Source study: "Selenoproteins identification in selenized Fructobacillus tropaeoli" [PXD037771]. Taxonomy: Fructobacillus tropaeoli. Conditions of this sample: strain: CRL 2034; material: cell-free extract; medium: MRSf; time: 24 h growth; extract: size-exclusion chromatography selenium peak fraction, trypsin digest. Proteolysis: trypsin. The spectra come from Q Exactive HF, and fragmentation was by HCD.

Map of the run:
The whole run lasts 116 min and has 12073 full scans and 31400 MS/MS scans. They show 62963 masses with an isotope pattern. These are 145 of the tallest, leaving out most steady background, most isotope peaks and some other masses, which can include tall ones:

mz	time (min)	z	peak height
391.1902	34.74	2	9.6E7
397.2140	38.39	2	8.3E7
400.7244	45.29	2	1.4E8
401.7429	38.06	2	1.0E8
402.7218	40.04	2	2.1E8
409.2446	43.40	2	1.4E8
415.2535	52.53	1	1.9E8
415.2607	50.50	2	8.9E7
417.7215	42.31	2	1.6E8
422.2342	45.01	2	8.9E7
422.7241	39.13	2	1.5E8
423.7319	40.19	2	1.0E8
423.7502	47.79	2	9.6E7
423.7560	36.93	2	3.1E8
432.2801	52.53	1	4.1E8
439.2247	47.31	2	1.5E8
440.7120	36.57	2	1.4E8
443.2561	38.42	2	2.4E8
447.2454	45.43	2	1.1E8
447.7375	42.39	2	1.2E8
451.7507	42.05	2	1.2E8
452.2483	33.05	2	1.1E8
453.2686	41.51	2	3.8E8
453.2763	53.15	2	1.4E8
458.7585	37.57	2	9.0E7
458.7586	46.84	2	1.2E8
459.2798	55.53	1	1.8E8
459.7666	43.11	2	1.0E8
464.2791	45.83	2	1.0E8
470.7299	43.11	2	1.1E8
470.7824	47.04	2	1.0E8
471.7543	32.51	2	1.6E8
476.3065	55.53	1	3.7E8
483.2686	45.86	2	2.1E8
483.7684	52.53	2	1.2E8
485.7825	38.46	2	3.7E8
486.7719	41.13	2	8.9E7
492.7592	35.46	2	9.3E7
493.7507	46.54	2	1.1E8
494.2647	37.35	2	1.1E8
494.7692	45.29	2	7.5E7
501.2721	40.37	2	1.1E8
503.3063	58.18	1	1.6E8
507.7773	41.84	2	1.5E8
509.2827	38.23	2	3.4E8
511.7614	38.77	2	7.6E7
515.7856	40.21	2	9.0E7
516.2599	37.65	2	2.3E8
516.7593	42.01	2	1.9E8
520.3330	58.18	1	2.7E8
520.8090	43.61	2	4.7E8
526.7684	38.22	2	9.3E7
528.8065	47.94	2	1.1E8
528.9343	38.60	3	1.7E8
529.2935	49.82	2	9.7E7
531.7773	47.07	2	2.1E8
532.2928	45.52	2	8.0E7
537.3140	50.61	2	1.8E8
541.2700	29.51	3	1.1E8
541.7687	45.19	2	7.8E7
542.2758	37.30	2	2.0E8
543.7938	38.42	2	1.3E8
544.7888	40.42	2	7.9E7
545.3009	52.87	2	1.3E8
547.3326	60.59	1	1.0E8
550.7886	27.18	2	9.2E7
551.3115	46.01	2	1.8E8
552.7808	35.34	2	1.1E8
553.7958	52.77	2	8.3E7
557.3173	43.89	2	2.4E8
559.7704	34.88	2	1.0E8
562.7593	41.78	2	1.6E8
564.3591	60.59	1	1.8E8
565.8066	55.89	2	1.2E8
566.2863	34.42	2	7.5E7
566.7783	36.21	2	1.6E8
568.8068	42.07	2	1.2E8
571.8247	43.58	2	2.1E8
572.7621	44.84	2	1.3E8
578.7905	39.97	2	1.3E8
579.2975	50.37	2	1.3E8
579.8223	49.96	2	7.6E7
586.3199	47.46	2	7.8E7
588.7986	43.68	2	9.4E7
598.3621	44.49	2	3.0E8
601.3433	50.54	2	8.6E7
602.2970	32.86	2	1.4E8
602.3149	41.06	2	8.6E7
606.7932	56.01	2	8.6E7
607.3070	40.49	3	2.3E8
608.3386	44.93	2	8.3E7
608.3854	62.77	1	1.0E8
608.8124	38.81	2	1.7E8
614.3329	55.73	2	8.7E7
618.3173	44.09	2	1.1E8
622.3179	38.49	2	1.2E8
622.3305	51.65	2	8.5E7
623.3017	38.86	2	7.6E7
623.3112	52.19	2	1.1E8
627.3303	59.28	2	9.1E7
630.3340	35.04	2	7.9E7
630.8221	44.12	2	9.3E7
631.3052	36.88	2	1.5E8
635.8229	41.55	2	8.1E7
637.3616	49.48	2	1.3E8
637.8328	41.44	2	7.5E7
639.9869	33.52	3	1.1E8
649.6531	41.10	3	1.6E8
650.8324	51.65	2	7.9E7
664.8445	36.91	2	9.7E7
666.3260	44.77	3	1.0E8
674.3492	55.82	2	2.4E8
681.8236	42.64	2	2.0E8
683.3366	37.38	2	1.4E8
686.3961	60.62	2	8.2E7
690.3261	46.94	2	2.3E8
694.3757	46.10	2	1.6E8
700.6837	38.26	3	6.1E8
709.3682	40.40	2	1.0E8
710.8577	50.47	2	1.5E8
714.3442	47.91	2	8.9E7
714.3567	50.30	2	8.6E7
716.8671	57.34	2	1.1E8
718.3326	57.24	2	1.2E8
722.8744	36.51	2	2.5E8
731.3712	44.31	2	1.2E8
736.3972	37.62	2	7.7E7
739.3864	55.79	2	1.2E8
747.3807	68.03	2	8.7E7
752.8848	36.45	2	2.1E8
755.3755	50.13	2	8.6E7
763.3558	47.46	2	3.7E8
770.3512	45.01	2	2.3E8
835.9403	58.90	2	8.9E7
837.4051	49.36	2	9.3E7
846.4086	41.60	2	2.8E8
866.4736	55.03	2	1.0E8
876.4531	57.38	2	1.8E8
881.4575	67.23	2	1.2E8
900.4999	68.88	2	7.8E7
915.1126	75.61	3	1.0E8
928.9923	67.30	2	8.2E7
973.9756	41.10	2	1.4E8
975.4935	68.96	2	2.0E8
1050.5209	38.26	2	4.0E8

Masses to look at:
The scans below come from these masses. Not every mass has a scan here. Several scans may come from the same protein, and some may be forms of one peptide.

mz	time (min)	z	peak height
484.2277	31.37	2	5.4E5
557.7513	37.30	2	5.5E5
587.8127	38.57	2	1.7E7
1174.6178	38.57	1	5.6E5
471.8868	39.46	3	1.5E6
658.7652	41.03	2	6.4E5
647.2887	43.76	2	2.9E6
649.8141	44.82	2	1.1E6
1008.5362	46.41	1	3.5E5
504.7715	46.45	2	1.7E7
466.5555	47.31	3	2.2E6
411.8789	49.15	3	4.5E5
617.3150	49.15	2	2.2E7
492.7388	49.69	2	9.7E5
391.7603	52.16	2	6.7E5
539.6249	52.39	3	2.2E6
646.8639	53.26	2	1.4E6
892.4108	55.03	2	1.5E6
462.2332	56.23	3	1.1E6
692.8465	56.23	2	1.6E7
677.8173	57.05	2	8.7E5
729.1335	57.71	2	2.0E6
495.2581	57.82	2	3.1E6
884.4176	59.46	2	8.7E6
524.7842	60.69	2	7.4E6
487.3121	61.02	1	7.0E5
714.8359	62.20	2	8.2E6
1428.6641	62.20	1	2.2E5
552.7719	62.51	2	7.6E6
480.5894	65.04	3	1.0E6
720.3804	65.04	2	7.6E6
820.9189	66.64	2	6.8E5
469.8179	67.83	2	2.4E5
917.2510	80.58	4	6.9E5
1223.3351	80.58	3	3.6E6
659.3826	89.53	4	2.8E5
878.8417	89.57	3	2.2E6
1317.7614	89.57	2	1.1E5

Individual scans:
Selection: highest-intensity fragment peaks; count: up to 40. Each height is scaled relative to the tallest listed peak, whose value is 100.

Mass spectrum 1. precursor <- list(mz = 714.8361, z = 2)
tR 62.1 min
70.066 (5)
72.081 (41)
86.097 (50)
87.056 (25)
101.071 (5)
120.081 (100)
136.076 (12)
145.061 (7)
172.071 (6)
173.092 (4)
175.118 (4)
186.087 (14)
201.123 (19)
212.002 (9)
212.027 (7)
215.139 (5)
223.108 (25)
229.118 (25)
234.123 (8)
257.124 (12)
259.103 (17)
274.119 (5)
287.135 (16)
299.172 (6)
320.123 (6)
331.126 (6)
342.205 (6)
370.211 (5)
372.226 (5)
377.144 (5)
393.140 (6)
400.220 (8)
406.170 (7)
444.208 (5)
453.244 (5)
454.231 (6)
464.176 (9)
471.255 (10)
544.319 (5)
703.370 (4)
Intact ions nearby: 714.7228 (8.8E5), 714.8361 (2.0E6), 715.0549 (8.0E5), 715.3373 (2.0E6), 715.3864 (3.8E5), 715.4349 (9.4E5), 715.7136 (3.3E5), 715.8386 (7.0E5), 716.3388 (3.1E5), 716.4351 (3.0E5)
Fragment annotation: {"120.081": "imm(F)", "86.097": "imm(L/I)", "72.081": "imm(V)", "229.118": "b_2", "87.056": "imm(N)", "223.108": "y_2", "201.123": "a_2", "259.103": "int. SGN", "136.076": "imm(Y)", "464.176": "y_5-NH3", "145.061": "int. SG", "406.170": "int. SGNF", "393.140": "int. NDY", "331.126": "int. TND", "320.123": "y_3-NH3", "172.071": "int. GN", "342.205": "b_3", "215.139": "int. LT", "444.208": "int. LTND", "377.144": "y_4-NH3"}
Proposed sequence: VELTNDYISGNFG
Chance of being right: 90%

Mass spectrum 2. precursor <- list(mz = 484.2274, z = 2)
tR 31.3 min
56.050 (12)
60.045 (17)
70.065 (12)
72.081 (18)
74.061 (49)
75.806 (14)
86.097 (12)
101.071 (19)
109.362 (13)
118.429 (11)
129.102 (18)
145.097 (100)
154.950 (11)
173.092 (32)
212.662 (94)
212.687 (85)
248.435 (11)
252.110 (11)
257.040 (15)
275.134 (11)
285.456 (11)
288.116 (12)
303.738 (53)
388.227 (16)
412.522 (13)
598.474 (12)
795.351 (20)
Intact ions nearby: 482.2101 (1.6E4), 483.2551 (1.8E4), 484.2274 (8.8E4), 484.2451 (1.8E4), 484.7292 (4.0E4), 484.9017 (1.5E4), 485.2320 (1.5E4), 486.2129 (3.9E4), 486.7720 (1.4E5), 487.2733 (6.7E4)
Fragment annotation: {"145.097": "a_2", "74.061": "a_1", "173.092": "b_2", "795.351": "y_6", "72.081": "imm(V)", "388.227": "y_3", "288.116": "b_3"}
Proposed sequence: TADYENVR
Chance of being right: 90%

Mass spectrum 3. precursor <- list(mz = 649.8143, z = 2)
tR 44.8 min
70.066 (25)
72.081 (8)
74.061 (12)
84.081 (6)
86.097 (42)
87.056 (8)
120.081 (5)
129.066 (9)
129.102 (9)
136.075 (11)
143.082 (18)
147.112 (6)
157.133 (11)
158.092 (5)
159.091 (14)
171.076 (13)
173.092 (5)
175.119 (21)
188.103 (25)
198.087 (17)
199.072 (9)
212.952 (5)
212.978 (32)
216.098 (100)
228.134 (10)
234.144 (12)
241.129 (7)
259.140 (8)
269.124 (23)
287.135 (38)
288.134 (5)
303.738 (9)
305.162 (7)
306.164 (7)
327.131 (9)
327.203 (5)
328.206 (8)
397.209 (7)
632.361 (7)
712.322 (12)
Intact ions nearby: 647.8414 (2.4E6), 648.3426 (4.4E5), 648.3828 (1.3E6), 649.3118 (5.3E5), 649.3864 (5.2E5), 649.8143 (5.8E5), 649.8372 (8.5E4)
Fragment annotation: {"216.098": "b_2", "86.097": "imm(L/I)", "287.135": "b_3", "188.103": "a_2", "269.124": "b_3-H2O", "198.087": "b_2-H2O", "159.091": "imm(W)", "74.061": "imm(T)", "712.322": "y_6", "234.144": "y_2", "136.075": "imm(Y)", "129.102": "y_1-H2O", "199.072": "b_2-NH3", "259.140": "a_3", "87.056": "a_1", "397.209": "y_3", "147.112": "y_1", "84.081": "imm(K-NH3)", "173.092": "int. TA"}
Proposed sequence: NTAIWSNNYSK via the M+1 peak
Chance of being right: 99%

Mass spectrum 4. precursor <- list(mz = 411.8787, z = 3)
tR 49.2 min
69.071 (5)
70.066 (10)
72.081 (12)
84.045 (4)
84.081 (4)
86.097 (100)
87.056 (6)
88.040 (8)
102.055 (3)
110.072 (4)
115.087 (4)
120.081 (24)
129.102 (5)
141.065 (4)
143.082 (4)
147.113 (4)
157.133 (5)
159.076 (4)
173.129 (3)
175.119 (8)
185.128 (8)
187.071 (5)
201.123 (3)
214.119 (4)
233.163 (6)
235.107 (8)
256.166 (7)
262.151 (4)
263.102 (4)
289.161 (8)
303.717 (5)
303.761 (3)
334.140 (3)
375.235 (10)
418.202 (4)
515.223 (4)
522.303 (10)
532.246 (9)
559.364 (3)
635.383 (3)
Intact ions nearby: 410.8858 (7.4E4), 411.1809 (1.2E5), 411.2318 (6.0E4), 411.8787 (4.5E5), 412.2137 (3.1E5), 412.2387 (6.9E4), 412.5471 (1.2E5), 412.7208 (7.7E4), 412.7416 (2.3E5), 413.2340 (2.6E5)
Fragment annotation: {"86.097": "imm(L/I)", "120.081": "imm(F)", "532.246": "y_4", "88.040": "imm(D)", "175.119": "y_1", "185.128": "b_2", "235.107": "int. FD-CO", "289.161": "y_2", "256.166": "b_3", "87.056": "imm(N)", "157.133": "a_2", "515.223": "y_4-NH3", "263.102": "int. FD", "115.087": "int. AA-CO", "143.082": "int. AA", "214.119": "int. AAA", "84.045": "imm(E-H2O)", "418.202": "y_3", "334.140": "int. AFD", "102.055": "imm(E)"}
Proposed sequence: IAAAFDINENR
Chance of being right: 99%

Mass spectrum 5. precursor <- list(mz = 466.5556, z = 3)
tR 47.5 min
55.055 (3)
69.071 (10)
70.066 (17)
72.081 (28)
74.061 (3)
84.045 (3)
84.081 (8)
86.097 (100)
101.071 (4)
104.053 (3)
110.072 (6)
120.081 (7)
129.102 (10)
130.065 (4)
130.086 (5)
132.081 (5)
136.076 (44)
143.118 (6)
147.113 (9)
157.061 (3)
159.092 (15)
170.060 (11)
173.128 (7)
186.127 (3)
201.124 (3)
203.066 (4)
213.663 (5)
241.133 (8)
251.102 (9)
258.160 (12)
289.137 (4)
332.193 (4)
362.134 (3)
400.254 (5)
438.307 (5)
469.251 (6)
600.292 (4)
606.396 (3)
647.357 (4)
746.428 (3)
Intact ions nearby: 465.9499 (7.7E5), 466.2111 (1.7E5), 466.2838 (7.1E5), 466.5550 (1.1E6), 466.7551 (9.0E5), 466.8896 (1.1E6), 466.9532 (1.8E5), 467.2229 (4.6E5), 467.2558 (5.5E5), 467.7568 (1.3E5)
Fragment annotation: {"86.097": "imm(L/I)", "136.076": "imm(Y)", "129.102": "y_1-H2O", "147.113": "y_1", "84.081": "imm(K-NH3)", "173.128": "a_2", "120.081": "imm(F)", "110.072": "imm(H)", "469.251": "y_4", "130.086": "y_1-NH3", "203.066": "int. SD", "332.193": "y_3", "101.071": "imm(Q)", "600.292": "y_5", "201.124": "b_2", "84.045": "imm(Q-NH3)", "74.061": "y_1++", "104.053": "imm(M)"}
Proposed sequence: ISDYTAFMHQGK
Chance of being right: 90%

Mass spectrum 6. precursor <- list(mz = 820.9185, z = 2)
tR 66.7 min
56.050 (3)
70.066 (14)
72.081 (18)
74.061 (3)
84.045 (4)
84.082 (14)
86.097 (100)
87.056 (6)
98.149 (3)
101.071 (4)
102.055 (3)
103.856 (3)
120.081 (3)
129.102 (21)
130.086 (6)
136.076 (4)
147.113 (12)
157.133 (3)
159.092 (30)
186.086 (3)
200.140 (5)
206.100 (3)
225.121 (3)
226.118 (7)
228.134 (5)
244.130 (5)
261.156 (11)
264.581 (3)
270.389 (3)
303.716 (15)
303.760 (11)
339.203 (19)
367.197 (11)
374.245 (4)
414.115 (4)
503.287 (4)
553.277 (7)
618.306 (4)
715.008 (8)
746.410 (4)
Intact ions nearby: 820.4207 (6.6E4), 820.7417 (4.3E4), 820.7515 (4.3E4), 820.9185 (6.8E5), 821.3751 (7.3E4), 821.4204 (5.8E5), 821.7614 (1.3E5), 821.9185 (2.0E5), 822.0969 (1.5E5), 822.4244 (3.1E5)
Fragment annotation: {"86.097": "imm(L/I)", "159.092": "imm(W)", "129.102": "y_1-H2O", "339.203": "a_4", "72.081": "imm(V)", "84.082": "imm(K-NH3)", "147.113": "y_1", "367.197": "b_4", "261.156": "y_2", "553.277": "b_5", "226.118": "a_3", "87.056": "imm(N)", "130.086": "y_1-NH3", "244.130": "y_2-NH3", "200.140": "int. QV-CO", "228.134": "int. QV", "618.306": "y_5", "746.410": "y_6", "84.045": "a_1", "374.245": "y_3", "101.071": "imm(Q)", "503.287": "y_4", "102.055": "imm(E)"}
Proposed sequence: (-17.03)-QAALWDQVKDELNK
Chance of being right: 99%

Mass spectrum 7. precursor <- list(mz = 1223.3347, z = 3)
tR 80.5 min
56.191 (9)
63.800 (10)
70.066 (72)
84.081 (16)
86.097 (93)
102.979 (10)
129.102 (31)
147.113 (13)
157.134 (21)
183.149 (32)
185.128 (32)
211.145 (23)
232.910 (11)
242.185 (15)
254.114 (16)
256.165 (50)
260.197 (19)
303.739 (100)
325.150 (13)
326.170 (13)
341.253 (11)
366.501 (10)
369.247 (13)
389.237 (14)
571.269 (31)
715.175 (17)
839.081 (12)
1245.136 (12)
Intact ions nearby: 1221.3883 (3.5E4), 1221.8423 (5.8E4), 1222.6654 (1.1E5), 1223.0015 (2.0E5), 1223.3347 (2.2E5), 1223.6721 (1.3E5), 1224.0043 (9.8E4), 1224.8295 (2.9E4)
Fragment annotation: {"86.097": "imm(L/I)", "70.066": "imm(P)", "256.165": "b_3", "183.149": "int. PI-CO", "185.128": "b_2", "129.102": "y_1-H2O", "571.269": "int. PSSALD", "211.145": "int. PI", "157.134": "a_2", "260.197": "y_2", "84.081": "imm(K-NH3)", "242.185": "y_2-H2O", "389.237": "y_3", "326.170": "int. PDI", "369.247": "b_4", "147.113": "y_1", "341.253": "a_4"}
Proposed sequence: ALALKPDILLLDEPSSALDPISSAQFEDTLLELK via the M+2 peak
Chance of being right: 60%

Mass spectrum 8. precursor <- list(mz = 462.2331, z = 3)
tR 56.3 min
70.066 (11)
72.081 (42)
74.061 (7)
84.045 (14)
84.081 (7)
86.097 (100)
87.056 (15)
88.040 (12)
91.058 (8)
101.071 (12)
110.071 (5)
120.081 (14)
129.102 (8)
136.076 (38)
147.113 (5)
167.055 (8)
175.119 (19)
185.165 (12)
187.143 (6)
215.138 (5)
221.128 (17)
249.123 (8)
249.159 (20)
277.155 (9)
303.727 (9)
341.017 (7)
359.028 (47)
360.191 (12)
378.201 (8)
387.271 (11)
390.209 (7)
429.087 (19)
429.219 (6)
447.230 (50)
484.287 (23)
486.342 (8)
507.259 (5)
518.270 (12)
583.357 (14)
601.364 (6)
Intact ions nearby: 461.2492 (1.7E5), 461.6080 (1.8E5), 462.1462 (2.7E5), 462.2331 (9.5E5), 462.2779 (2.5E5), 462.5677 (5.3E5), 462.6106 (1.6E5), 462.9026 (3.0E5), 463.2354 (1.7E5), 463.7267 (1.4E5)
Fragment annotation: {"86.097": "imm(L/I)", "447.230": "y_4", "136.076": "imm(Y)", "249.159": "a_2", "175.119": "y_1", "221.128": "int. TF-CO", "87.056": "imm(N)", "120.081": "imm(F)", "88.040": "imm(D)", "518.270": "y_5", "360.191": "b_3-H2O", "277.155": "b_2", "249.123": "int. TF", "378.201": "b_3", "390.209": "y_3", "74.061": "imm(T)", "429.219": "y_4-H2O", "187.143": "int. LT-CO", "507.259": "b_4-H2O", "215.138": "int. LT"}
Proposed sequence: YLTFLNDAGTNR
Chance of being right: 99%

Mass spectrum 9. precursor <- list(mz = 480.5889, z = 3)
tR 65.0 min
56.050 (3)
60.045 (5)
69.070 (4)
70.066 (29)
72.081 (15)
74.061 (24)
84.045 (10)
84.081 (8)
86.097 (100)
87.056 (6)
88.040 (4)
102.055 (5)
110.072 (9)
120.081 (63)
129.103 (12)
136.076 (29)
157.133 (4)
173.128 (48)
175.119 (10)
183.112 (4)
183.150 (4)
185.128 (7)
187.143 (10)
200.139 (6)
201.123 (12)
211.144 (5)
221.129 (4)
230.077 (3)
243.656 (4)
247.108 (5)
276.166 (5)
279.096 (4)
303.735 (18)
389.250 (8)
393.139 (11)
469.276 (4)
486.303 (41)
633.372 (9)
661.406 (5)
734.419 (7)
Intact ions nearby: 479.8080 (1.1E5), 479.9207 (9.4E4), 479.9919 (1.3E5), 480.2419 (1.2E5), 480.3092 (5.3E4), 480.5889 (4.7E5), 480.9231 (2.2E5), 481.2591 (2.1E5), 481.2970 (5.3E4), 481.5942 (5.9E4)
Fragment annotation: {"86.097": "imm(L/I)", "120.081": "imm(F)", "173.128": "a_2", "486.303": "y_4", "70.066": "imm(P)", "136.076": "imm(Y)", "74.061": "imm(T)", "201.123": "b_2", "393.139": "int. YDN", "175.119": "y_1", "633.372": "y_5", "389.250": "y_3", "734.419": "y_6", "87.056": "imm(N)", "276.166": "y_2", "211.144": "int. PL", "60.045": "a_1", "88.040": "imm(D)", "243.656": "y_4++", "183.150": "int. PL-CO", "469.276": "y_4-NH3", "279.096": "int. YD", "183.112": "b_2-H2O", "230.077": "int. DN"}
Proposed sequence: SIYDNITFPLTR
Chance of being right: 99%

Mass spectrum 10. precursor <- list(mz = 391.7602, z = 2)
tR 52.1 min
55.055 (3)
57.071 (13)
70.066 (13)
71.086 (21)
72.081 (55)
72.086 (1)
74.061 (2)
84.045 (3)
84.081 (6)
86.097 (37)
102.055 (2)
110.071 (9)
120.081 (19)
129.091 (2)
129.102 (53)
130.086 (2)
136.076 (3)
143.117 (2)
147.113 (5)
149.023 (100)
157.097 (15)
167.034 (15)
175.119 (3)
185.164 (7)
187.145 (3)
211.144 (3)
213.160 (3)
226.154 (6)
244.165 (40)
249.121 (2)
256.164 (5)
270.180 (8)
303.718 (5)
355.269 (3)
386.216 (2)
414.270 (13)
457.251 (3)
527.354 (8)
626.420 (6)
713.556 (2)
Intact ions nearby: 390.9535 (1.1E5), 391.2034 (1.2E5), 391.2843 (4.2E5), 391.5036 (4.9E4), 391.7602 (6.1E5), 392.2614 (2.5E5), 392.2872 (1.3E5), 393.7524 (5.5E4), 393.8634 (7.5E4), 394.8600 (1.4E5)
Fragment annotation: {"72.081": "imm(V)", "129.102": "a_2", "244.165": "y_2", "86.097": "imm(L/I)", "157.097": "b_2", "70.066": "imm(P)", "414.270": "y_4", "527.354": "y_5", "270.180": "int. VLG", "185.164": "int. VL-CO", "84.081": "imm(K-NH3)", "626.420": "y_6", "226.154": "y_2-H2O", "147.113": "y_1", "256.164": "b_3", "211.144": "int. LP", "213.160": "int. VL", "130.086": "y_1-NH3"}
Proposed sequence: GVVLGLPK
Chance of being right: 99%

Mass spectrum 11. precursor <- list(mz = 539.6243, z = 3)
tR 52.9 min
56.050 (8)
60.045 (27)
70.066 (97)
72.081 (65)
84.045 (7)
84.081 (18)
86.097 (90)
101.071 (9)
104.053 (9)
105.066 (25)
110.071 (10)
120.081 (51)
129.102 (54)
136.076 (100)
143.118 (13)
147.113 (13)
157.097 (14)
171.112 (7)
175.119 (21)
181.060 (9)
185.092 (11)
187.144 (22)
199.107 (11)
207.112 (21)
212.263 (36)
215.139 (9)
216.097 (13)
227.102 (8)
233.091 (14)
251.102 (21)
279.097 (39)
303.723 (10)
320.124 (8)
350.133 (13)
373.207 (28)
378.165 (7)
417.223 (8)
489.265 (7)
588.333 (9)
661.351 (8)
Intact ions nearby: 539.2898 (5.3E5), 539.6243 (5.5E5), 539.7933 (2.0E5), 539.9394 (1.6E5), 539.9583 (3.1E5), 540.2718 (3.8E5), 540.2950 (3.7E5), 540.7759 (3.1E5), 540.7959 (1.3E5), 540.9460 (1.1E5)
Fragment annotation: {"70.066": "imm(P)", "86.097": "imm(L/I)", "72.081": "imm(V)", "129.102": "y_1-H2O", "120.081": "imm(F)", "373.207": "y_3", "60.045": "a_1", "84.081": "imm(K-NH3)", "350.133": "int. SDF", "147.113": "y_1", "216.097": "b_2", "199.107": "int. PE-CO", "101.071": "imm(Q)", "227.102": "int. PE", "84.045": "imm(E-H2O)"}
Proposed sequence: SQELKPVSDFIPEK
Chance of being right: 60%

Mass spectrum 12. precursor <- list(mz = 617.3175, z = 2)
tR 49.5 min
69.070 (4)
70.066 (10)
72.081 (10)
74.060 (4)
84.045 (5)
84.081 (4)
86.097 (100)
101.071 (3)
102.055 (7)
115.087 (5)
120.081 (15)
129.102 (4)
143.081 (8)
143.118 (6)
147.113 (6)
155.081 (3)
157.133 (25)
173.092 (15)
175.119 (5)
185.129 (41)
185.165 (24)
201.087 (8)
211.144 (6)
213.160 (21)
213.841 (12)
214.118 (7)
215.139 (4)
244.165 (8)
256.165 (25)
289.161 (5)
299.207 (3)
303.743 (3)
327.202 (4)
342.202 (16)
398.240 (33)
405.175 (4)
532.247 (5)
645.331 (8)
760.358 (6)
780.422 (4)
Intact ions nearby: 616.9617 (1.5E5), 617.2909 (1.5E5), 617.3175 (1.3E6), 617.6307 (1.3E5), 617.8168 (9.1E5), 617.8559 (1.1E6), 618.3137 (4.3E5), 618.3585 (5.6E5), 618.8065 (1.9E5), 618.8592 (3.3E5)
Same neutral mass as scan 4, at another charge and at about the same time. Recurring here: that scan's b_2, b_3, y_1, y_2 and y_4.
Fragment annotation: {"86.097": "imm(L/I)", "185.129": "b_2", "256.165": "b_3", "157.133": "a_2", "120.081": "imm(F)", "645.331": "y_5", "143.081": "int. AA", "214.118": "int. AAA", "102.055": "imm(E)", "760.358": "y_6", "532.247": "y_4", "175.119": "y_1", "289.161": "y_2", "115.087": "int. AA-CO", "84.045": "imm(E-H2O)", "327.202": "b_4", "405.175": "int. AAFD", "299.207": "a_4"}
Proposed sequence: IAAAFDINENR
Chance of being right: 99%

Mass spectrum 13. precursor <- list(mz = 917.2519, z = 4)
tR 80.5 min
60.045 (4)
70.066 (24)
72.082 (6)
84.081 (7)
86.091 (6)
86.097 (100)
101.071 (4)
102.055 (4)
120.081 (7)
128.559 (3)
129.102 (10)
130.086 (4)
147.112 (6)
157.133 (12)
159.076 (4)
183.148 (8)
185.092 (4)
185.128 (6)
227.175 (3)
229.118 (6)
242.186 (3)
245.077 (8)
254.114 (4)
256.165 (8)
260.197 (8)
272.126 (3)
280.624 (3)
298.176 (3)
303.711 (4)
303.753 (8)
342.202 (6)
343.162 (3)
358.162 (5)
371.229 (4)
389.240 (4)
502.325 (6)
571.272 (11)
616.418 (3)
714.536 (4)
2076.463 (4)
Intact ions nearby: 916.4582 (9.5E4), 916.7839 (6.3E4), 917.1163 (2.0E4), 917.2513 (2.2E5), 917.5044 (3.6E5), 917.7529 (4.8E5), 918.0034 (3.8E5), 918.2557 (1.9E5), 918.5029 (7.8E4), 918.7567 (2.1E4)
Fragment annotation: {"86.097": "imm(L/I)", "70.066": "imm(P)", "157.133": "a_2", "571.272": "int. PSSALD", "129.102": "y_1-H2O", "260.197": "y_2", "256.165": "b_3", "245.077": "int. DE", "120.081": "imm(F)", "84.081": "imm(K-NH3)", "185.128": "b_2", "229.118": "int. DI", "147.112": "y_1", "502.325": "y_4", "342.202": "int. DIL", "358.162": "int. LDE", "60.045": "imm(S)", "371.229": "y_3-H2O", "101.071": "imm(Q)", "102.055": "imm(E)", "389.240": "y_3", "185.092": "int. PS", "159.076": "int. SA", "130.086": "y_1-NH3", "254.114": "int. PSS-H2O", "227.175": "int. IL", "272.126": "int. PSS", "242.186": "y_2-H2O", "298.176": "int. PIS", "343.162": "int. PSSA"}
Proposed sequence: ALALKPDILLLDEPSSALDPISSAQFEDTLLELK
Chance of being right: 60%

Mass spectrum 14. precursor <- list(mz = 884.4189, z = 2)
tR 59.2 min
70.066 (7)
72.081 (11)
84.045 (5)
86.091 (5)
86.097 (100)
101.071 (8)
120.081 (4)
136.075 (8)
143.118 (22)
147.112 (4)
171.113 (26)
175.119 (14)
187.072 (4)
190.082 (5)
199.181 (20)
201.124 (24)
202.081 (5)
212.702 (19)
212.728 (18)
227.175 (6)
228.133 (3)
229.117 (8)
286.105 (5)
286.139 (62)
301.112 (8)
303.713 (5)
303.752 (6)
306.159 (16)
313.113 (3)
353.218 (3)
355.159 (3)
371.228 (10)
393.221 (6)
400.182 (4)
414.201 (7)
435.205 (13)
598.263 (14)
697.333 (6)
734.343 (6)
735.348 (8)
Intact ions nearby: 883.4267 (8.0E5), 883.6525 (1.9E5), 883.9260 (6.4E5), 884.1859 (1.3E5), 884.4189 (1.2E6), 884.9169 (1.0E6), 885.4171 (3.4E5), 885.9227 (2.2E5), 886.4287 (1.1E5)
Fragment annotation: {"86.097": "imm(L/I)", "286.139": "b_3", "171.113": "b_2", "201.124": "int. LD-CO", "143.118": "a_2", "306.159": "y_2", "598.263": "y_4", "175.119": "y_1", "435.205": "y_3", "72.081": "imm(V)", "101.071": "imm(Q)", "136.075": "imm(Y)", "229.117": "int. LD", "697.333": "y_5", "84.045": "imm(E-H2O)", "202.081": "int. NS", "228.133": "int. IN"}
Proposed sequence: GLDINSQDIDVYEMR
Chance of being right: 99%

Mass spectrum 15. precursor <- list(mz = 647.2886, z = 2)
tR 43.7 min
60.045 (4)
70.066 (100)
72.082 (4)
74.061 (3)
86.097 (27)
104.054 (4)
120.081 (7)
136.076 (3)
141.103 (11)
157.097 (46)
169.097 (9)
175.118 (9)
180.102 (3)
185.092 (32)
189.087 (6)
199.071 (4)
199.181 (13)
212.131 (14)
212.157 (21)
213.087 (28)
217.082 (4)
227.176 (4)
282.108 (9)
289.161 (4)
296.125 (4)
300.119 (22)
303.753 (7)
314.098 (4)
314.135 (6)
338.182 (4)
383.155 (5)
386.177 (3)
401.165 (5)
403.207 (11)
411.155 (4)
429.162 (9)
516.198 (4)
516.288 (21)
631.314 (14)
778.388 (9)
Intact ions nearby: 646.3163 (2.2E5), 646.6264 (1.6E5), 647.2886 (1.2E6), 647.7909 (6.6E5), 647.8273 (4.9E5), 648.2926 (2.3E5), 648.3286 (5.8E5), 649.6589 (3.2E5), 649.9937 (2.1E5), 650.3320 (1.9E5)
Fragment annotation: {"70.066": "imm(P)", "157.097": "a_2", "185.092": "b_2", "213.087": "int. PD", "86.097": "imm(L/I)", "300.119": "b_3", "516.288": "y_4", "631.314": "y_5", "403.207": "y_3", "778.388": "y_6", "429.162": "int. PDTD", "282.108": "b_3-H2O", "175.118": "y_1", "120.081": "imm(F)", "314.135": "int. PDT", "189.087": "int. DT-CO", "383.155": "b_4-H2O", "401.165": "b_4", "60.045": "a_1", "289.161": "y_2", "516.198": "b_5", "296.125": "int. PDT-H2O", "217.082": "int. DT", "199.071": "int. DT-H2O", "74.061": "imm(T)", "386.177": "y_3-NH3"}
Proposed sequence: SPDTDFDINNR
Chance of being right: 99%

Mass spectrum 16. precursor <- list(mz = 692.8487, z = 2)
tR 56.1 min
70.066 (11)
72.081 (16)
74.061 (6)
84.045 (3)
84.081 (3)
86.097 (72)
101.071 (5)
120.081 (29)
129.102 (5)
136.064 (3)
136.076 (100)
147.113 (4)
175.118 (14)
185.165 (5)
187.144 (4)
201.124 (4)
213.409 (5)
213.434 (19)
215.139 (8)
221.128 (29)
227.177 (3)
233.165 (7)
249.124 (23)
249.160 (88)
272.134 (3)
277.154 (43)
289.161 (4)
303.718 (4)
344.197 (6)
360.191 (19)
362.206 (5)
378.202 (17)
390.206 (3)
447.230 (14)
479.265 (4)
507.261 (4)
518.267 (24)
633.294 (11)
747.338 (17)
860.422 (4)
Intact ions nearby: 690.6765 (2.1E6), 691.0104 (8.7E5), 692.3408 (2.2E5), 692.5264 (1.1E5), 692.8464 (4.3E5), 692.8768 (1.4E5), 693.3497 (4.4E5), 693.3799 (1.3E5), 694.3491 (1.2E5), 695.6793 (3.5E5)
Same neutral mass as scan 8, in a different charge state and at about the same time. The peaks in common include scan 8's b_2, b_3, y_1, y_3, y_4 and y_5.
Fragment annotation: {"136.076": "imm(Y)", "249.160": "a_2", "86.097": "imm(L/I)", "277.154": "b_2", "120.081": "imm(F)", "221.128": "int. TF-CO", "518.267": "y_5", "249.124": "int. TF", "360.191": "b_3-H2O", "747.338": "y_7", "378.202": "b_3", "447.230": "y_4", "175.118": "y_1", "633.294": "y_6", "215.139": "int. LT", "344.197": "int. LTF-H2O", "74.061": "imm(T)", "362.206": "int. LTF", "507.261": "b_4-H2O", "289.161": "y_2", "187.144": "int. LT-CO", "860.422": "y_8", "390.206": "y_3", "272.134": "y_2-NH3"}
Proposed sequence: YLTFLNDAGTNR
Chance of being right: 99%

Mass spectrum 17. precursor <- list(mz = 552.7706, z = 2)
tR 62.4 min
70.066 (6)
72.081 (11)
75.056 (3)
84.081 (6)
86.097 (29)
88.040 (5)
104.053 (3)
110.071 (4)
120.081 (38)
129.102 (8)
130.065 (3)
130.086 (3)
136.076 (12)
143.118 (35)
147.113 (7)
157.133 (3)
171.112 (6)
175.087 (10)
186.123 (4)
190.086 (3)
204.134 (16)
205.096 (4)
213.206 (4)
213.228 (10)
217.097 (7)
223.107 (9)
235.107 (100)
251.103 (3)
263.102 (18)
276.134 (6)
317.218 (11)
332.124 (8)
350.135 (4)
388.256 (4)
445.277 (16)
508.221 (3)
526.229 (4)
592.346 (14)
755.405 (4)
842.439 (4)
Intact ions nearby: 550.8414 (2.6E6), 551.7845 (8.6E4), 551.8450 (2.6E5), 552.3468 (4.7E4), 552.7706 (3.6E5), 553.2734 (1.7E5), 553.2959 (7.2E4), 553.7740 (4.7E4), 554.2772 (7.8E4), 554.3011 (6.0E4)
Fragment annotation: {"235.107": "a_2", "120.081": "imm(F)", "143.118": "int. LG-CO", "86.097": "imm(L/I)", "263.102": "b_2", "204.134": "y_2", "445.277": "y_5", "592.346": "y_6", "136.076": "imm(Y)", "317.218": "y_3", "223.107": "int. SY-CO", "332.124": "b_3-H2O", "129.102": "y_1-H2O", "147.113": "y_1", "171.112": "int. LG", "276.134": "int. FGA", "84.081": "imm(K-NH3)", "88.040": "a_1", "755.405": "y_7", "205.096": "int. FG", "388.256": "y_4", "350.135": "b_3", "186.123": "y_2-H2O", "842.439": "y_8", "130.086": "y_1-NH3", "251.103": "int. SY"}
Proposed sequence: DFSYFGALGK
Chance of being right: 99%

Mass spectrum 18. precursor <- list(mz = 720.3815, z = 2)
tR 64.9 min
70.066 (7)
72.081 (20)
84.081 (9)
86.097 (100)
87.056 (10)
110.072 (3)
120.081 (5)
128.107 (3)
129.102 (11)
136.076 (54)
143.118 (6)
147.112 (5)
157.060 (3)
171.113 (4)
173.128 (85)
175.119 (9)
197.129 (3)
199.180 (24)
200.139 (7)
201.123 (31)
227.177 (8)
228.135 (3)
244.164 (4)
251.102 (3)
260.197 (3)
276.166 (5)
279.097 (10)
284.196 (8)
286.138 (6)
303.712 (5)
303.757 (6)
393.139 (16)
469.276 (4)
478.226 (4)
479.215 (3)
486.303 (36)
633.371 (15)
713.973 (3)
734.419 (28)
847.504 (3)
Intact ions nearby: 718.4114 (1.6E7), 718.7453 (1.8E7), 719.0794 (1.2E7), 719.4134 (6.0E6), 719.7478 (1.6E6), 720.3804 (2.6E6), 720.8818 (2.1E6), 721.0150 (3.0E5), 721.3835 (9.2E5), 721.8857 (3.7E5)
The same neutral mass as scan 9, in a different charge state and at about the same time. Shared peaks include that scan's b_2, y_1, y_2, y_4, y_5 and y_6.
Fragment annotation: {"86.097": "imm(L/I)", "173.128": "a_2", "136.076": "imm(Y)", "486.303": "y_4", "201.123": "b_2", "734.419": "y_6", "393.139": "int. YDN", "633.371": "y_5", "87.056": "imm(N)", "279.097": "int. YD", "175.119": "y_1", "70.066": "imm(P)", "200.139": "int. NI-CO", "120.081": "imm(F)", "276.166": "y_2", "469.276": "y_4-NH3", "251.102": "int. YD-CO", "228.135": "int. NI", "847.504": "y_7", "479.215": "b_4"}
Proposed sequence: SIYDNITFPLTR
Chance of being right: 99%

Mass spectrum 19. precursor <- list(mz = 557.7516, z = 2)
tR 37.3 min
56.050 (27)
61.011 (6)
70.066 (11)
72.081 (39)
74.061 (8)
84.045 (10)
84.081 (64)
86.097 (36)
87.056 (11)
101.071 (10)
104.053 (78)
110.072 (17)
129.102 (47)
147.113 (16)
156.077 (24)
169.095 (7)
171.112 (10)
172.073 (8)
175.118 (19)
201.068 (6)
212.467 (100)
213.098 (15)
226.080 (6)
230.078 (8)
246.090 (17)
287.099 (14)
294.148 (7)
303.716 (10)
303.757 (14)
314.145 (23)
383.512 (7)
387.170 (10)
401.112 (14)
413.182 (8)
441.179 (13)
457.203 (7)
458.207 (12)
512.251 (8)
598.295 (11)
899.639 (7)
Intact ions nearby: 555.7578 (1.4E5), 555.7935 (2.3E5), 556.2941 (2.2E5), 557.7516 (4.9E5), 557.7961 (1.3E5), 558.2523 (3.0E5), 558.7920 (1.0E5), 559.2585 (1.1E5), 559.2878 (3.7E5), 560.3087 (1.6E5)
Fragment annotation: {"104.053": "imm(M)", "72.081": "imm(V)", "156.077": "y_1", "314.145": "y_3", "246.090": "b_2", "110.072": "imm(H)", "213.098": "y_2", "287.099": "int. NDG", "401.112": "b_4-NH3", "598.295": "y_6", "87.056": "imm(N)", "74.061": "imm(T)"}
Proposed sequence: MNDGVANVTGH
Chance of being right: 99%

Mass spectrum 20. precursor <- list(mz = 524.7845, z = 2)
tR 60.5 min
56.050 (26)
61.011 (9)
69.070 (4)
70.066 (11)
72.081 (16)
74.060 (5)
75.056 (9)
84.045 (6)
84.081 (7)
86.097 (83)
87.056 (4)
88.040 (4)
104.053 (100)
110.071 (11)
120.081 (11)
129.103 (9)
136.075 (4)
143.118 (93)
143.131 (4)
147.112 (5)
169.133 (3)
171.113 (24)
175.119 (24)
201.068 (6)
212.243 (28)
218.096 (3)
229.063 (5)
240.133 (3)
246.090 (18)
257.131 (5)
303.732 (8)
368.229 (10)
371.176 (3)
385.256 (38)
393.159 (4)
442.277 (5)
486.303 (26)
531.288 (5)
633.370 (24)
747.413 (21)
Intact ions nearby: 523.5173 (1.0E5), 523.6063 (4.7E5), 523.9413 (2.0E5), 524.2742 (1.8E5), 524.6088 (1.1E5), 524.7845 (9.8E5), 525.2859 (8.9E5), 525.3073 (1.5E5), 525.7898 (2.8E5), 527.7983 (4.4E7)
Fragment annotation: {"104.053": "imm(M)", "143.118": "a_2", "86.097": "imm(L/I)", "385.256": "y_3", "486.303": "y_4", "633.370": "y_5", "171.113": "b_2", "175.119": "y_1", "747.413": "y_6", "246.090": "int. MN", "120.081": "imm(F)", "70.066": "imm(P)", "368.229": "y_3-NH3", "74.060": "imm(T)", "87.056": "imm(N)", "393.159": "int. MNF", "218.096": "int. MN-CO"}
Proposed sequence: GIMNFTPLR
Chance of being right: 99%

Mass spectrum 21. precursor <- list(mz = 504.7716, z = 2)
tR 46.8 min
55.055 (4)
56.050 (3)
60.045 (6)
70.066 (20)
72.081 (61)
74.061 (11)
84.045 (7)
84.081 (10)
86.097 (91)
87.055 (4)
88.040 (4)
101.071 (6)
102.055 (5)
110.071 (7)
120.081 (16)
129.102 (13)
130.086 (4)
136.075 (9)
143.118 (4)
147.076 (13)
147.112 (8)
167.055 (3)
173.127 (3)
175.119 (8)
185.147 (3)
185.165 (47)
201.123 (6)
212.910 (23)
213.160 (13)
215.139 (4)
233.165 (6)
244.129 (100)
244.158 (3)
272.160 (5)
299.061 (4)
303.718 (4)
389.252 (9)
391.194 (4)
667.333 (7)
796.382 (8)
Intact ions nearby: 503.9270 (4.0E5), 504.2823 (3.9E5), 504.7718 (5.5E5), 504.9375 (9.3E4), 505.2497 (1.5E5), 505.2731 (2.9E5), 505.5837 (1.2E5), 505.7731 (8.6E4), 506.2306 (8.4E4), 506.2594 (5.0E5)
Fragment annotation: {"244.129": "y_4-NH3++", "86.097": "imm(L/I)", "72.081": "imm(V)", "185.165": "a_2", "213.160": "b_2", "74.061": "imm(T)", "389.252": "y_3", "136.075": "imm(Y)", "175.119": "y_1", "796.382": "y_6", "667.333": "y_5", "84.045": "imm(E-H2O)", "102.055": "imm(E)", "88.040": "imm(D)", "215.139": "int. LT"}
Proposed sequence: VIEYDLTR
Chance of being right: 90%

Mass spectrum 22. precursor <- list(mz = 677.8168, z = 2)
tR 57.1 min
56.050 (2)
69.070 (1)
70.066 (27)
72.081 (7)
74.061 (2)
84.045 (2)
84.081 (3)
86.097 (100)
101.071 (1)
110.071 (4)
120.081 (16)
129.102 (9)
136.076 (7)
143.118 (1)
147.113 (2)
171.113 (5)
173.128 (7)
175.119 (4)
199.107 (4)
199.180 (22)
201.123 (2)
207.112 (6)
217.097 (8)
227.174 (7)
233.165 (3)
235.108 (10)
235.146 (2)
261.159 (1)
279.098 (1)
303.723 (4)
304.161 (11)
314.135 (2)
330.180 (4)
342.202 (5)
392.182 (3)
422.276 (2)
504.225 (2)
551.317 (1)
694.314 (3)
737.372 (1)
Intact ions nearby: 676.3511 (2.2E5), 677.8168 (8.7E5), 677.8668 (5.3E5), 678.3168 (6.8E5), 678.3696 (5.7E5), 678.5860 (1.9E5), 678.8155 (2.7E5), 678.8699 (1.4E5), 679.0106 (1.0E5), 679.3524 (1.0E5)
Fragment annotation: {"86.097": "imm(L/I)", "70.066": "imm(P)", "120.081": "imm(F)", "304.161": "y_2", "235.108": "b_2", "217.097": "b_2-H2O", "173.128": "int. SL-CO", "207.112": "a_2", "171.113": "int. PT-CO", "199.107": "int. PT", "330.180": "b_3-H2O", "175.119": "y_1", "694.314": "y_5", "84.045": "imm(E-H2O)", "201.123": "int. SL", "74.061": "imm(T)", "504.225": "y_8++", "314.135": "int. PTD", "101.071": "imm(Q)"}
Proposed sequence: FSLPTDFQDER
Chance of being right: 99%

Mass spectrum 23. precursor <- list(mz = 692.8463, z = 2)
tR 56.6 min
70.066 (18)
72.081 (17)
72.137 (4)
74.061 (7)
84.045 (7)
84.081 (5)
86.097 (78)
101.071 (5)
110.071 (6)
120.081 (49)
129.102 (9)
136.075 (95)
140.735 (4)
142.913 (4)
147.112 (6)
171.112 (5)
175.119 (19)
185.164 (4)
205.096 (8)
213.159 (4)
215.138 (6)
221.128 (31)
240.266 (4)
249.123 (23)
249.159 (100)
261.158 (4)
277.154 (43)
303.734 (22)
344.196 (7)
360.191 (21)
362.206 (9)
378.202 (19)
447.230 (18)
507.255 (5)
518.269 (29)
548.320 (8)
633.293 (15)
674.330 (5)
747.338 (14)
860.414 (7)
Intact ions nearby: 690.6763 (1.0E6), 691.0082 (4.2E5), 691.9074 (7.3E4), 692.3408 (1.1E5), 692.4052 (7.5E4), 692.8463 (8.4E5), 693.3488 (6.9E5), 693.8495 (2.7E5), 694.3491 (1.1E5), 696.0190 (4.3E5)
Same neutral mass as scan 8, at another charge and at about the same time. Shared peaks include that scan's b_2, b_3, y_1, y_4 and y_5.
Fragment annotation: {"249.159": "a_2", "136.075": "imm(Y)", "86.097": "imm(L/I)", "120.081": "imm(F)", "277.154": "b_2", "221.128": "int. TF-CO", "518.269": "y_5", "249.123": "int. TF", "360.191": "b_3-H2O", "378.202": "b_3", "175.119": "y_1", "447.230": "y_4", "633.293": "y_6", "747.338": "y_7", "362.206": "int. LTF", "860.414": "y_8", "344.196": "int. LTF-H2O", "74.061": "imm(T)", "215.138": "int. LT", "507.255": "b_4-H2O", "261.158": "int. FL"}
Proposed sequence: YLTFLNDAGTNR
Chance of being right: 99%

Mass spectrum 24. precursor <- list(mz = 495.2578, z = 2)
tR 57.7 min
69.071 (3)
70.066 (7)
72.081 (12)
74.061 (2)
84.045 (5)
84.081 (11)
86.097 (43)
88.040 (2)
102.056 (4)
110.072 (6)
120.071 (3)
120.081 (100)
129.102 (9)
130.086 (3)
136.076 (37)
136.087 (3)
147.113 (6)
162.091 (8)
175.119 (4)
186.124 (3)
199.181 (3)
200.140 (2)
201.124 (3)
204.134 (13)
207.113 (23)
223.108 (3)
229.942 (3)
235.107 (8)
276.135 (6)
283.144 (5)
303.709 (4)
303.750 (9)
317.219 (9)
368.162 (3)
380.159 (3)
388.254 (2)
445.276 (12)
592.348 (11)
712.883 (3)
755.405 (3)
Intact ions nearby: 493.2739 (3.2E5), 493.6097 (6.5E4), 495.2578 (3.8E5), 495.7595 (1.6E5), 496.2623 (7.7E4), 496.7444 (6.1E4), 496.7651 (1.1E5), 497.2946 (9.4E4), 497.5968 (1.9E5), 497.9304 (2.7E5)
Against scan 17, this peptide measures about 115.03 Da lighter. The peaks in common include scan 17's y_1, y_2, y_3, y_4, y_5, y_6 and y_7. Moved by the same mass: that scan's b_3 to 235.107 (b_2 here).
Fragment annotation: {"120.081": "imm(F)", "86.097": "imm(L/I)", "136.076": "imm(Y)", "207.113": "a_2", "204.134": "y_2", "445.276": "y_5", "84.081": "imm(K-NH3)", "592.348": "y_6", "317.219": "y_3", "129.102": "y_1-H2O", "235.107": "b_2", "147.113": "y_1", "276.135": "int. FGA", "130.086": "y_1-NH3", "186.124": "y_2-H2O", "368.162": "int. YFG", "755.405": "y_7", "380.159": "b_3-H2O", "388.254": "y_4"}
Proposed sequence: FSYFGALGK
Chance of being right: 99%

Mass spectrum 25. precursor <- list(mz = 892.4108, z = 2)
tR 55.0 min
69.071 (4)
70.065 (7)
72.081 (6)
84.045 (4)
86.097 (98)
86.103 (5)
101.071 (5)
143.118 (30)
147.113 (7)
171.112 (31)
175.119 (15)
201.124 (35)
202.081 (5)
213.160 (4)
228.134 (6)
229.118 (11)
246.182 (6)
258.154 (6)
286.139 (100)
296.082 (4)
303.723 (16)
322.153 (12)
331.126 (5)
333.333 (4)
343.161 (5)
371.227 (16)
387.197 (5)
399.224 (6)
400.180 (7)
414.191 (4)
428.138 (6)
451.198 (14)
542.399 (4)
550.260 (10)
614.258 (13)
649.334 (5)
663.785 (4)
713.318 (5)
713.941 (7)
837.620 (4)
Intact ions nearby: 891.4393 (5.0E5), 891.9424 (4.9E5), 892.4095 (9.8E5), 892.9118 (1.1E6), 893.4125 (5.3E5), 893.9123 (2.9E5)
Compared with scan 14, the neutral mass is about 15.98 Da heavier. Recurring here: scan 14's b_2, b_3 and y_1. Shifted by that mass: that scan's y_3 to 451.198, y_4 to 614.258, y_5 to 713.318.
Fragment annotation: {"286.139": "b_3", "86.097": "imm(L/I)", "201.124": "int. LD-CO", "171.112": "b_2", "143.118": "a_2", "371.227": "a_4", "175.119": "y_1", "451.198": "y_3", "614.258": "y_4", "322.153": "y_2", "229.118": "int. LD", "550.260": "y_4-CH4SO", "228.134": "int. IN", "72.081": "imm(V)", "399.224": "b_4", "258.154": "y_2-CH4SO", "202.081": "int. NS", "343.161": "int. DIN", "101.071": "imm(Q)", "387.197": "y_3-CH4SO", "713.318": "y_5", "331.126": "int. SQD", "84.045": "imm(E-H2O)"}
Proposed sequence: GLDINSQDIDVYEM(+15.99)R
Chance of being right: 99%

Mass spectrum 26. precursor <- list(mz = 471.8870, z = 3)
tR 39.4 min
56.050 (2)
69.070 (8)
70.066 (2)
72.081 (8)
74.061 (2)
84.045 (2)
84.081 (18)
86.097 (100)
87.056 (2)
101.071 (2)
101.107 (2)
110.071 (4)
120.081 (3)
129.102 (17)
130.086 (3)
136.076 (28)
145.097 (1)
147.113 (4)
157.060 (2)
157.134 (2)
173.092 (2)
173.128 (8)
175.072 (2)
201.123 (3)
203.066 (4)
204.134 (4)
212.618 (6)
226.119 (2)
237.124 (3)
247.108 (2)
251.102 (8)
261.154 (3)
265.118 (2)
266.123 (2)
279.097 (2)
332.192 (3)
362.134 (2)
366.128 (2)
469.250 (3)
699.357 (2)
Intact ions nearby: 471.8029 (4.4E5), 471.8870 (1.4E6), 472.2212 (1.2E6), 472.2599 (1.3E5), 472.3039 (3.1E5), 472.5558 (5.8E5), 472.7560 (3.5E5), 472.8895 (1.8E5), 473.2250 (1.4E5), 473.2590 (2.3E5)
Relative to scan 5, the neutral mass is about 15.99 Da heavier. The peaks in common include that scan's b_2, y_1, y_1++, y_3 and y_4.
Fragment annotation: {"86.097": "imm(L/I)", "136.076": "imm(Y)", "84.081": "imm(K-NH3)", "129.102": "y_1-H2O", "251.102": "int. DY-CO", "173.128": "a_2", "147.113": "y_1", "110.071": "imm(H)", "203.066": "int. SD", "204.134": "y_2", "120.081": "imm(F)", "469.250": "y_4", "201.123": "b_2", "130.086": "y_1-NH3", "332.192": "y_3", "237.124": "int. YT-CO", "279.097": "int. DY", "84.045": "imm(Q-NH3)", "74.061": "y_1++", "266.123": "int. HQ", "265.118": "int. YT", "175.072": "int. SD-CO", "101.107": "imm(K)", "366.128": "int. SDY", "173.092": "int. TA", "101.071": "imm(Q)", "247.108": "int. YT-H2O", "699.357": "y_6-CH4SO", "145.097": "int. TA-CO"}
Proposed sequence: ISDYTAFM(+15.99)HQGK
Chance of being right: 90%

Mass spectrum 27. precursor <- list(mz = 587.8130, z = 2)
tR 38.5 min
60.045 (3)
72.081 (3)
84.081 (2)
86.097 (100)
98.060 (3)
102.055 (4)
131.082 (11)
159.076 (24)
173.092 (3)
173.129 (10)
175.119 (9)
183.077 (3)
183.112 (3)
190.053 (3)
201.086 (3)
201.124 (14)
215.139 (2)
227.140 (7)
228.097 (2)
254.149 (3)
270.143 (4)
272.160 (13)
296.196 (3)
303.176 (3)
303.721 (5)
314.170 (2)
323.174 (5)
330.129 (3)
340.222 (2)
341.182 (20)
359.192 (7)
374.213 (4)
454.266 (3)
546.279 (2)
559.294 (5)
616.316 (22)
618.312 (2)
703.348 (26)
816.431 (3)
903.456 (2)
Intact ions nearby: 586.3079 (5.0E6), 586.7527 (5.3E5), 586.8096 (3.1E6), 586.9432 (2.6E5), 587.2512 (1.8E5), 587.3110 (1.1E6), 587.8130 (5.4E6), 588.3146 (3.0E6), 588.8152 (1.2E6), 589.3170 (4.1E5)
Fragment annotation: {"86.097": "imm(L/I)", "703.348": "y_7", "159.076": "b_2", "616.316": "y_6", "341.182": "b_4-H2O", "201.124": "int. LS", "272.160": "b_3", "131.082": "a_2", "173.129": "int. LS-CO", "175.119": "y_1", "359.192": "b_4", "559.294": "y_5", "374.213": "y_3", "303.176": "y_2", "60.045": "a_1", "454.266": "b_5-H2O", "254.149": "b_3-H2O", "183.112": "int. LS-H2O", "816.431": "y_8", "903.456": "y_9"}
Proposed sequence: SALSLSGGQAQR
Chance of being right: 99%

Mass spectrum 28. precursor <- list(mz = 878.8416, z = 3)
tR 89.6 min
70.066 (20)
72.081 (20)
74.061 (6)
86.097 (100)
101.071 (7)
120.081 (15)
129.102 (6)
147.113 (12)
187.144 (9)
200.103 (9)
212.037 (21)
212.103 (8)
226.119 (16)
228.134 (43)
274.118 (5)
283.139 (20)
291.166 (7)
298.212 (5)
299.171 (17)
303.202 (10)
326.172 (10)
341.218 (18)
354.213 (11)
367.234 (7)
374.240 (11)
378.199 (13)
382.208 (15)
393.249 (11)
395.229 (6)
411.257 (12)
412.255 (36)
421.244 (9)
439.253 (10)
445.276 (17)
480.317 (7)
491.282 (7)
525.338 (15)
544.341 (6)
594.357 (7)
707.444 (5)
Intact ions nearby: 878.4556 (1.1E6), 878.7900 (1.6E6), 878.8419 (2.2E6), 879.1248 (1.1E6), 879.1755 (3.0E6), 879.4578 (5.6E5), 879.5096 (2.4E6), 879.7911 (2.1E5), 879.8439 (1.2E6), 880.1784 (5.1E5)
Fragment annotation: {"86.097": "imm(L/I)", "228.134": "b_2", "412.255": "b_4", "70.066": "imm(P)", "283.139": "int. PQG", "72.081": "imm(V)", "341.218": "b_3", "299.171": "int. NIA", "445.276": "y_5", "226.119": "int. PQ", "382.208": "int. VPQG", "525.338": "b_5", "411.257": "int. LTVP", "147.113": "y_1", "374.240": "y_4", "303.202": "y_3", "200.103": "int. AQ", "101.071": "imm(Q)", "129.102": "y_1-H2O", "74.061": "y_1++", "395.229": "b_4-NH3", "544.341": "y_6", "298.212": "int. IAI"}
Proposed sequence: INIAILTVPQGVAQEITDTLVAAGVK
Chance of being right: 90%

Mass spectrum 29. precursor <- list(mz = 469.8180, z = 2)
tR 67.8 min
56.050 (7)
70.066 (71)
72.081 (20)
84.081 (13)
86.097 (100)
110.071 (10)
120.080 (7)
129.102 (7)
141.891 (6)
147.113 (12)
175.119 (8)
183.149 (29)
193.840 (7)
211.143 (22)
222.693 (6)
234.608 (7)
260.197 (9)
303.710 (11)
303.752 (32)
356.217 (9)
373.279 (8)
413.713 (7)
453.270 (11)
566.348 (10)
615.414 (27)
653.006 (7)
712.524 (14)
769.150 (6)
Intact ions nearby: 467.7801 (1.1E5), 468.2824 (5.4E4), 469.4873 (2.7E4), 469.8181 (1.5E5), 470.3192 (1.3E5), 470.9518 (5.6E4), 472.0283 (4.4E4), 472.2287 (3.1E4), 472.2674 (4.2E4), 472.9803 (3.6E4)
Fragment annotation: {"86.097": "imm(L/I)", "70.066": "imm(P)", "183.149": "a_2", "615.414": "y_5", "211.143": "b_2", "84.081": "imm(K-NH3)", "147.113": "y_1", "453.270": "int. PIIE", "566.348": "b_5", "356.217": "int. IIE", "260.197": "y_2", "373.279": "y_3", "129.102": "y_1-H2O"}
Proposed sequence: LPIIELLK
Chance of being right: 99%

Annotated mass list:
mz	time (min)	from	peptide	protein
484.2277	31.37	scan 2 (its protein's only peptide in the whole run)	TADYENVR	mRNA interferase (A0A3F3HEW8) (rests on one peptide)
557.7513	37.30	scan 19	MNDGVANVTGH	ATPase component (PstB) (A0A3F3GZ30)
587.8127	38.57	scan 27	SALSLSGGQAQR	ATPase component (PstB) (A0A3F3GZ30)
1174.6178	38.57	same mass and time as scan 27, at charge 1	SALSLSGGQAQR	ATPase component (PstB) (A0A3F3GZ30)
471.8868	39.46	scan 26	ISDYTAFM(+15.99)HQGK	ATPase component (PstB) (A0A3F3GZ30)
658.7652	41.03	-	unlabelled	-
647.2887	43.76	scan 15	SPDTDFDINNR	Abortive phage infection protein C-terminal domain-containing protein (A0ABM9MXQ5)
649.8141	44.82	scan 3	NTAIWSNNYSK via the M+1 peak	Abortive phage infection protein C-terminal domain-containing protein (A0ABM9MXQ5)
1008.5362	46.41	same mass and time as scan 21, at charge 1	VIEYDLTR	ATPase component (PstB) (A0A3F3GZ30)
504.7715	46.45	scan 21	VIEYDLTR	ATPase component (PstB) (A0A3F3GZ30)
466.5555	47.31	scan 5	ISDYTAFMHQGK	ATPase component (PstB) (A0A3F3GZ30)
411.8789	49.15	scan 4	IAAAFDINENR	rex
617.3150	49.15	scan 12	IAAAFDINENR	rex
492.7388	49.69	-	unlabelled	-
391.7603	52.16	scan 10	GVVLGLPK	Putative pre-16S rRNA nuclease (A0ABM9MZ36)
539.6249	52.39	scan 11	SQELKPVSDFIPEK (uncertain)	ATPase component (PstB) (A0A3F3GZ30), if the peptide is right
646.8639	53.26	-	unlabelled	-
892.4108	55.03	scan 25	GLDINSQDIDVYEM(+15.99)R	ATPase component (PstB) (A0A3F3GZ30)
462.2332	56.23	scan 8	YLTFLNDAGTNR	rex
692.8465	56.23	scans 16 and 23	YLTFLNDAGTNR	rex
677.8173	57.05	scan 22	FSLPTDFQDER	Putative pre-16S rRNA nuclease (A0ABM9MZ36)
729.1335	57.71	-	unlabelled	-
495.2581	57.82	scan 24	FSYFGALGK	rex
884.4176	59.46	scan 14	GLDINSQDIDVYEMR	ATPase component (PstB) (A0A3F3GZ30)
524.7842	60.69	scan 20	GIMNFTPLR	rex
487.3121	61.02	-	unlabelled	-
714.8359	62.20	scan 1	VELTNDYISGNFG	ATPase component (PstB) (A0A3F3GZ30)
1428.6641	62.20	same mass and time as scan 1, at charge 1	VELTNDYISGNFG	ATPase component (PstB) (A0A3F3GZ30)
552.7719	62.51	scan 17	DFSYFGALGK	rex
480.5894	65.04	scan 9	SIYDNITFPLTR	ATPase component (PstB) (A0A3F3GZ30)
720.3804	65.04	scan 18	SIYDNITFPLTR	ATPase component (PstB) (A0A3F3GZ30)
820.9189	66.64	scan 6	(-17.03)-QAALWDQVKDELNK	ATPase component (PstB) (A0A3F3GZ30)
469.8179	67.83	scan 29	LPIIELLK	Abortive phage infection protein C-terminal domain-containing protein (A0ABM9MXQ5)
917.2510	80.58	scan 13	ALALKPDILLLDEPSSALDPISSAQFEDTLLELK (uncertain)	ATPase component (PstB) (A0A3F3GZ30), if the peptide is right
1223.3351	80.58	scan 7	ALALKPDILLLDEPSSALDPISSAQFEDTLLELK via the M+2 peak (uncertain)	ATPase component (PstB) (A0A3F3GZ30), if the peptide is right
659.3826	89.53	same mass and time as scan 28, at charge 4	INIAILTVPQGVAQEITDTLVAAGVK	rex
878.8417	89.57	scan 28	INIAILTVPQGVAQEITDTLVAAGVK	rex
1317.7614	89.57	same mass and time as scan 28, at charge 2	INIAILTVPQGVAQEITDTLVAAGVK	rex

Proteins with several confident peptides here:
- Scans 1, 5, 6, 9, 14, 18, 19, 21, 25, 26 and 27: 8 peptides of ATPase component (PstB) (FTRO_0013610, A0A3F3GZ30). These scans cover residues 84-94, 99-113, 129-140, 159-184, 241-260 and 268-280 of its 280 residues. Scans 7, 11 and 13 may belong here too.
- Scans 3, 15 and 29: 3 peptides of Abortive phage infection protein C-terminal domain-containing protein (R53137_KAKDMLNK_01140, A0ABM9MXQ5). These scans cover residues 64-74, 193-200 and 361-371 of its 385 residues.
- Scans 4, 8, 12, 16, 17, 20, 23, 24 and 28: 6 peptides of Redox-sensing transcriptional repressor Rex (rex, A0A3F3GZ95). These scans cover residues 21-32, 52-61, 112-122 and 146-180 of its 215 residues.
- Scans 10 and 22: 2 peptides of Putative pre-16S rRNA nuclease (R53137_KAKDMLNK_01265, A0ABM9MZ36). These scans cover residues 56-63 and 87-97 of its 143 residues.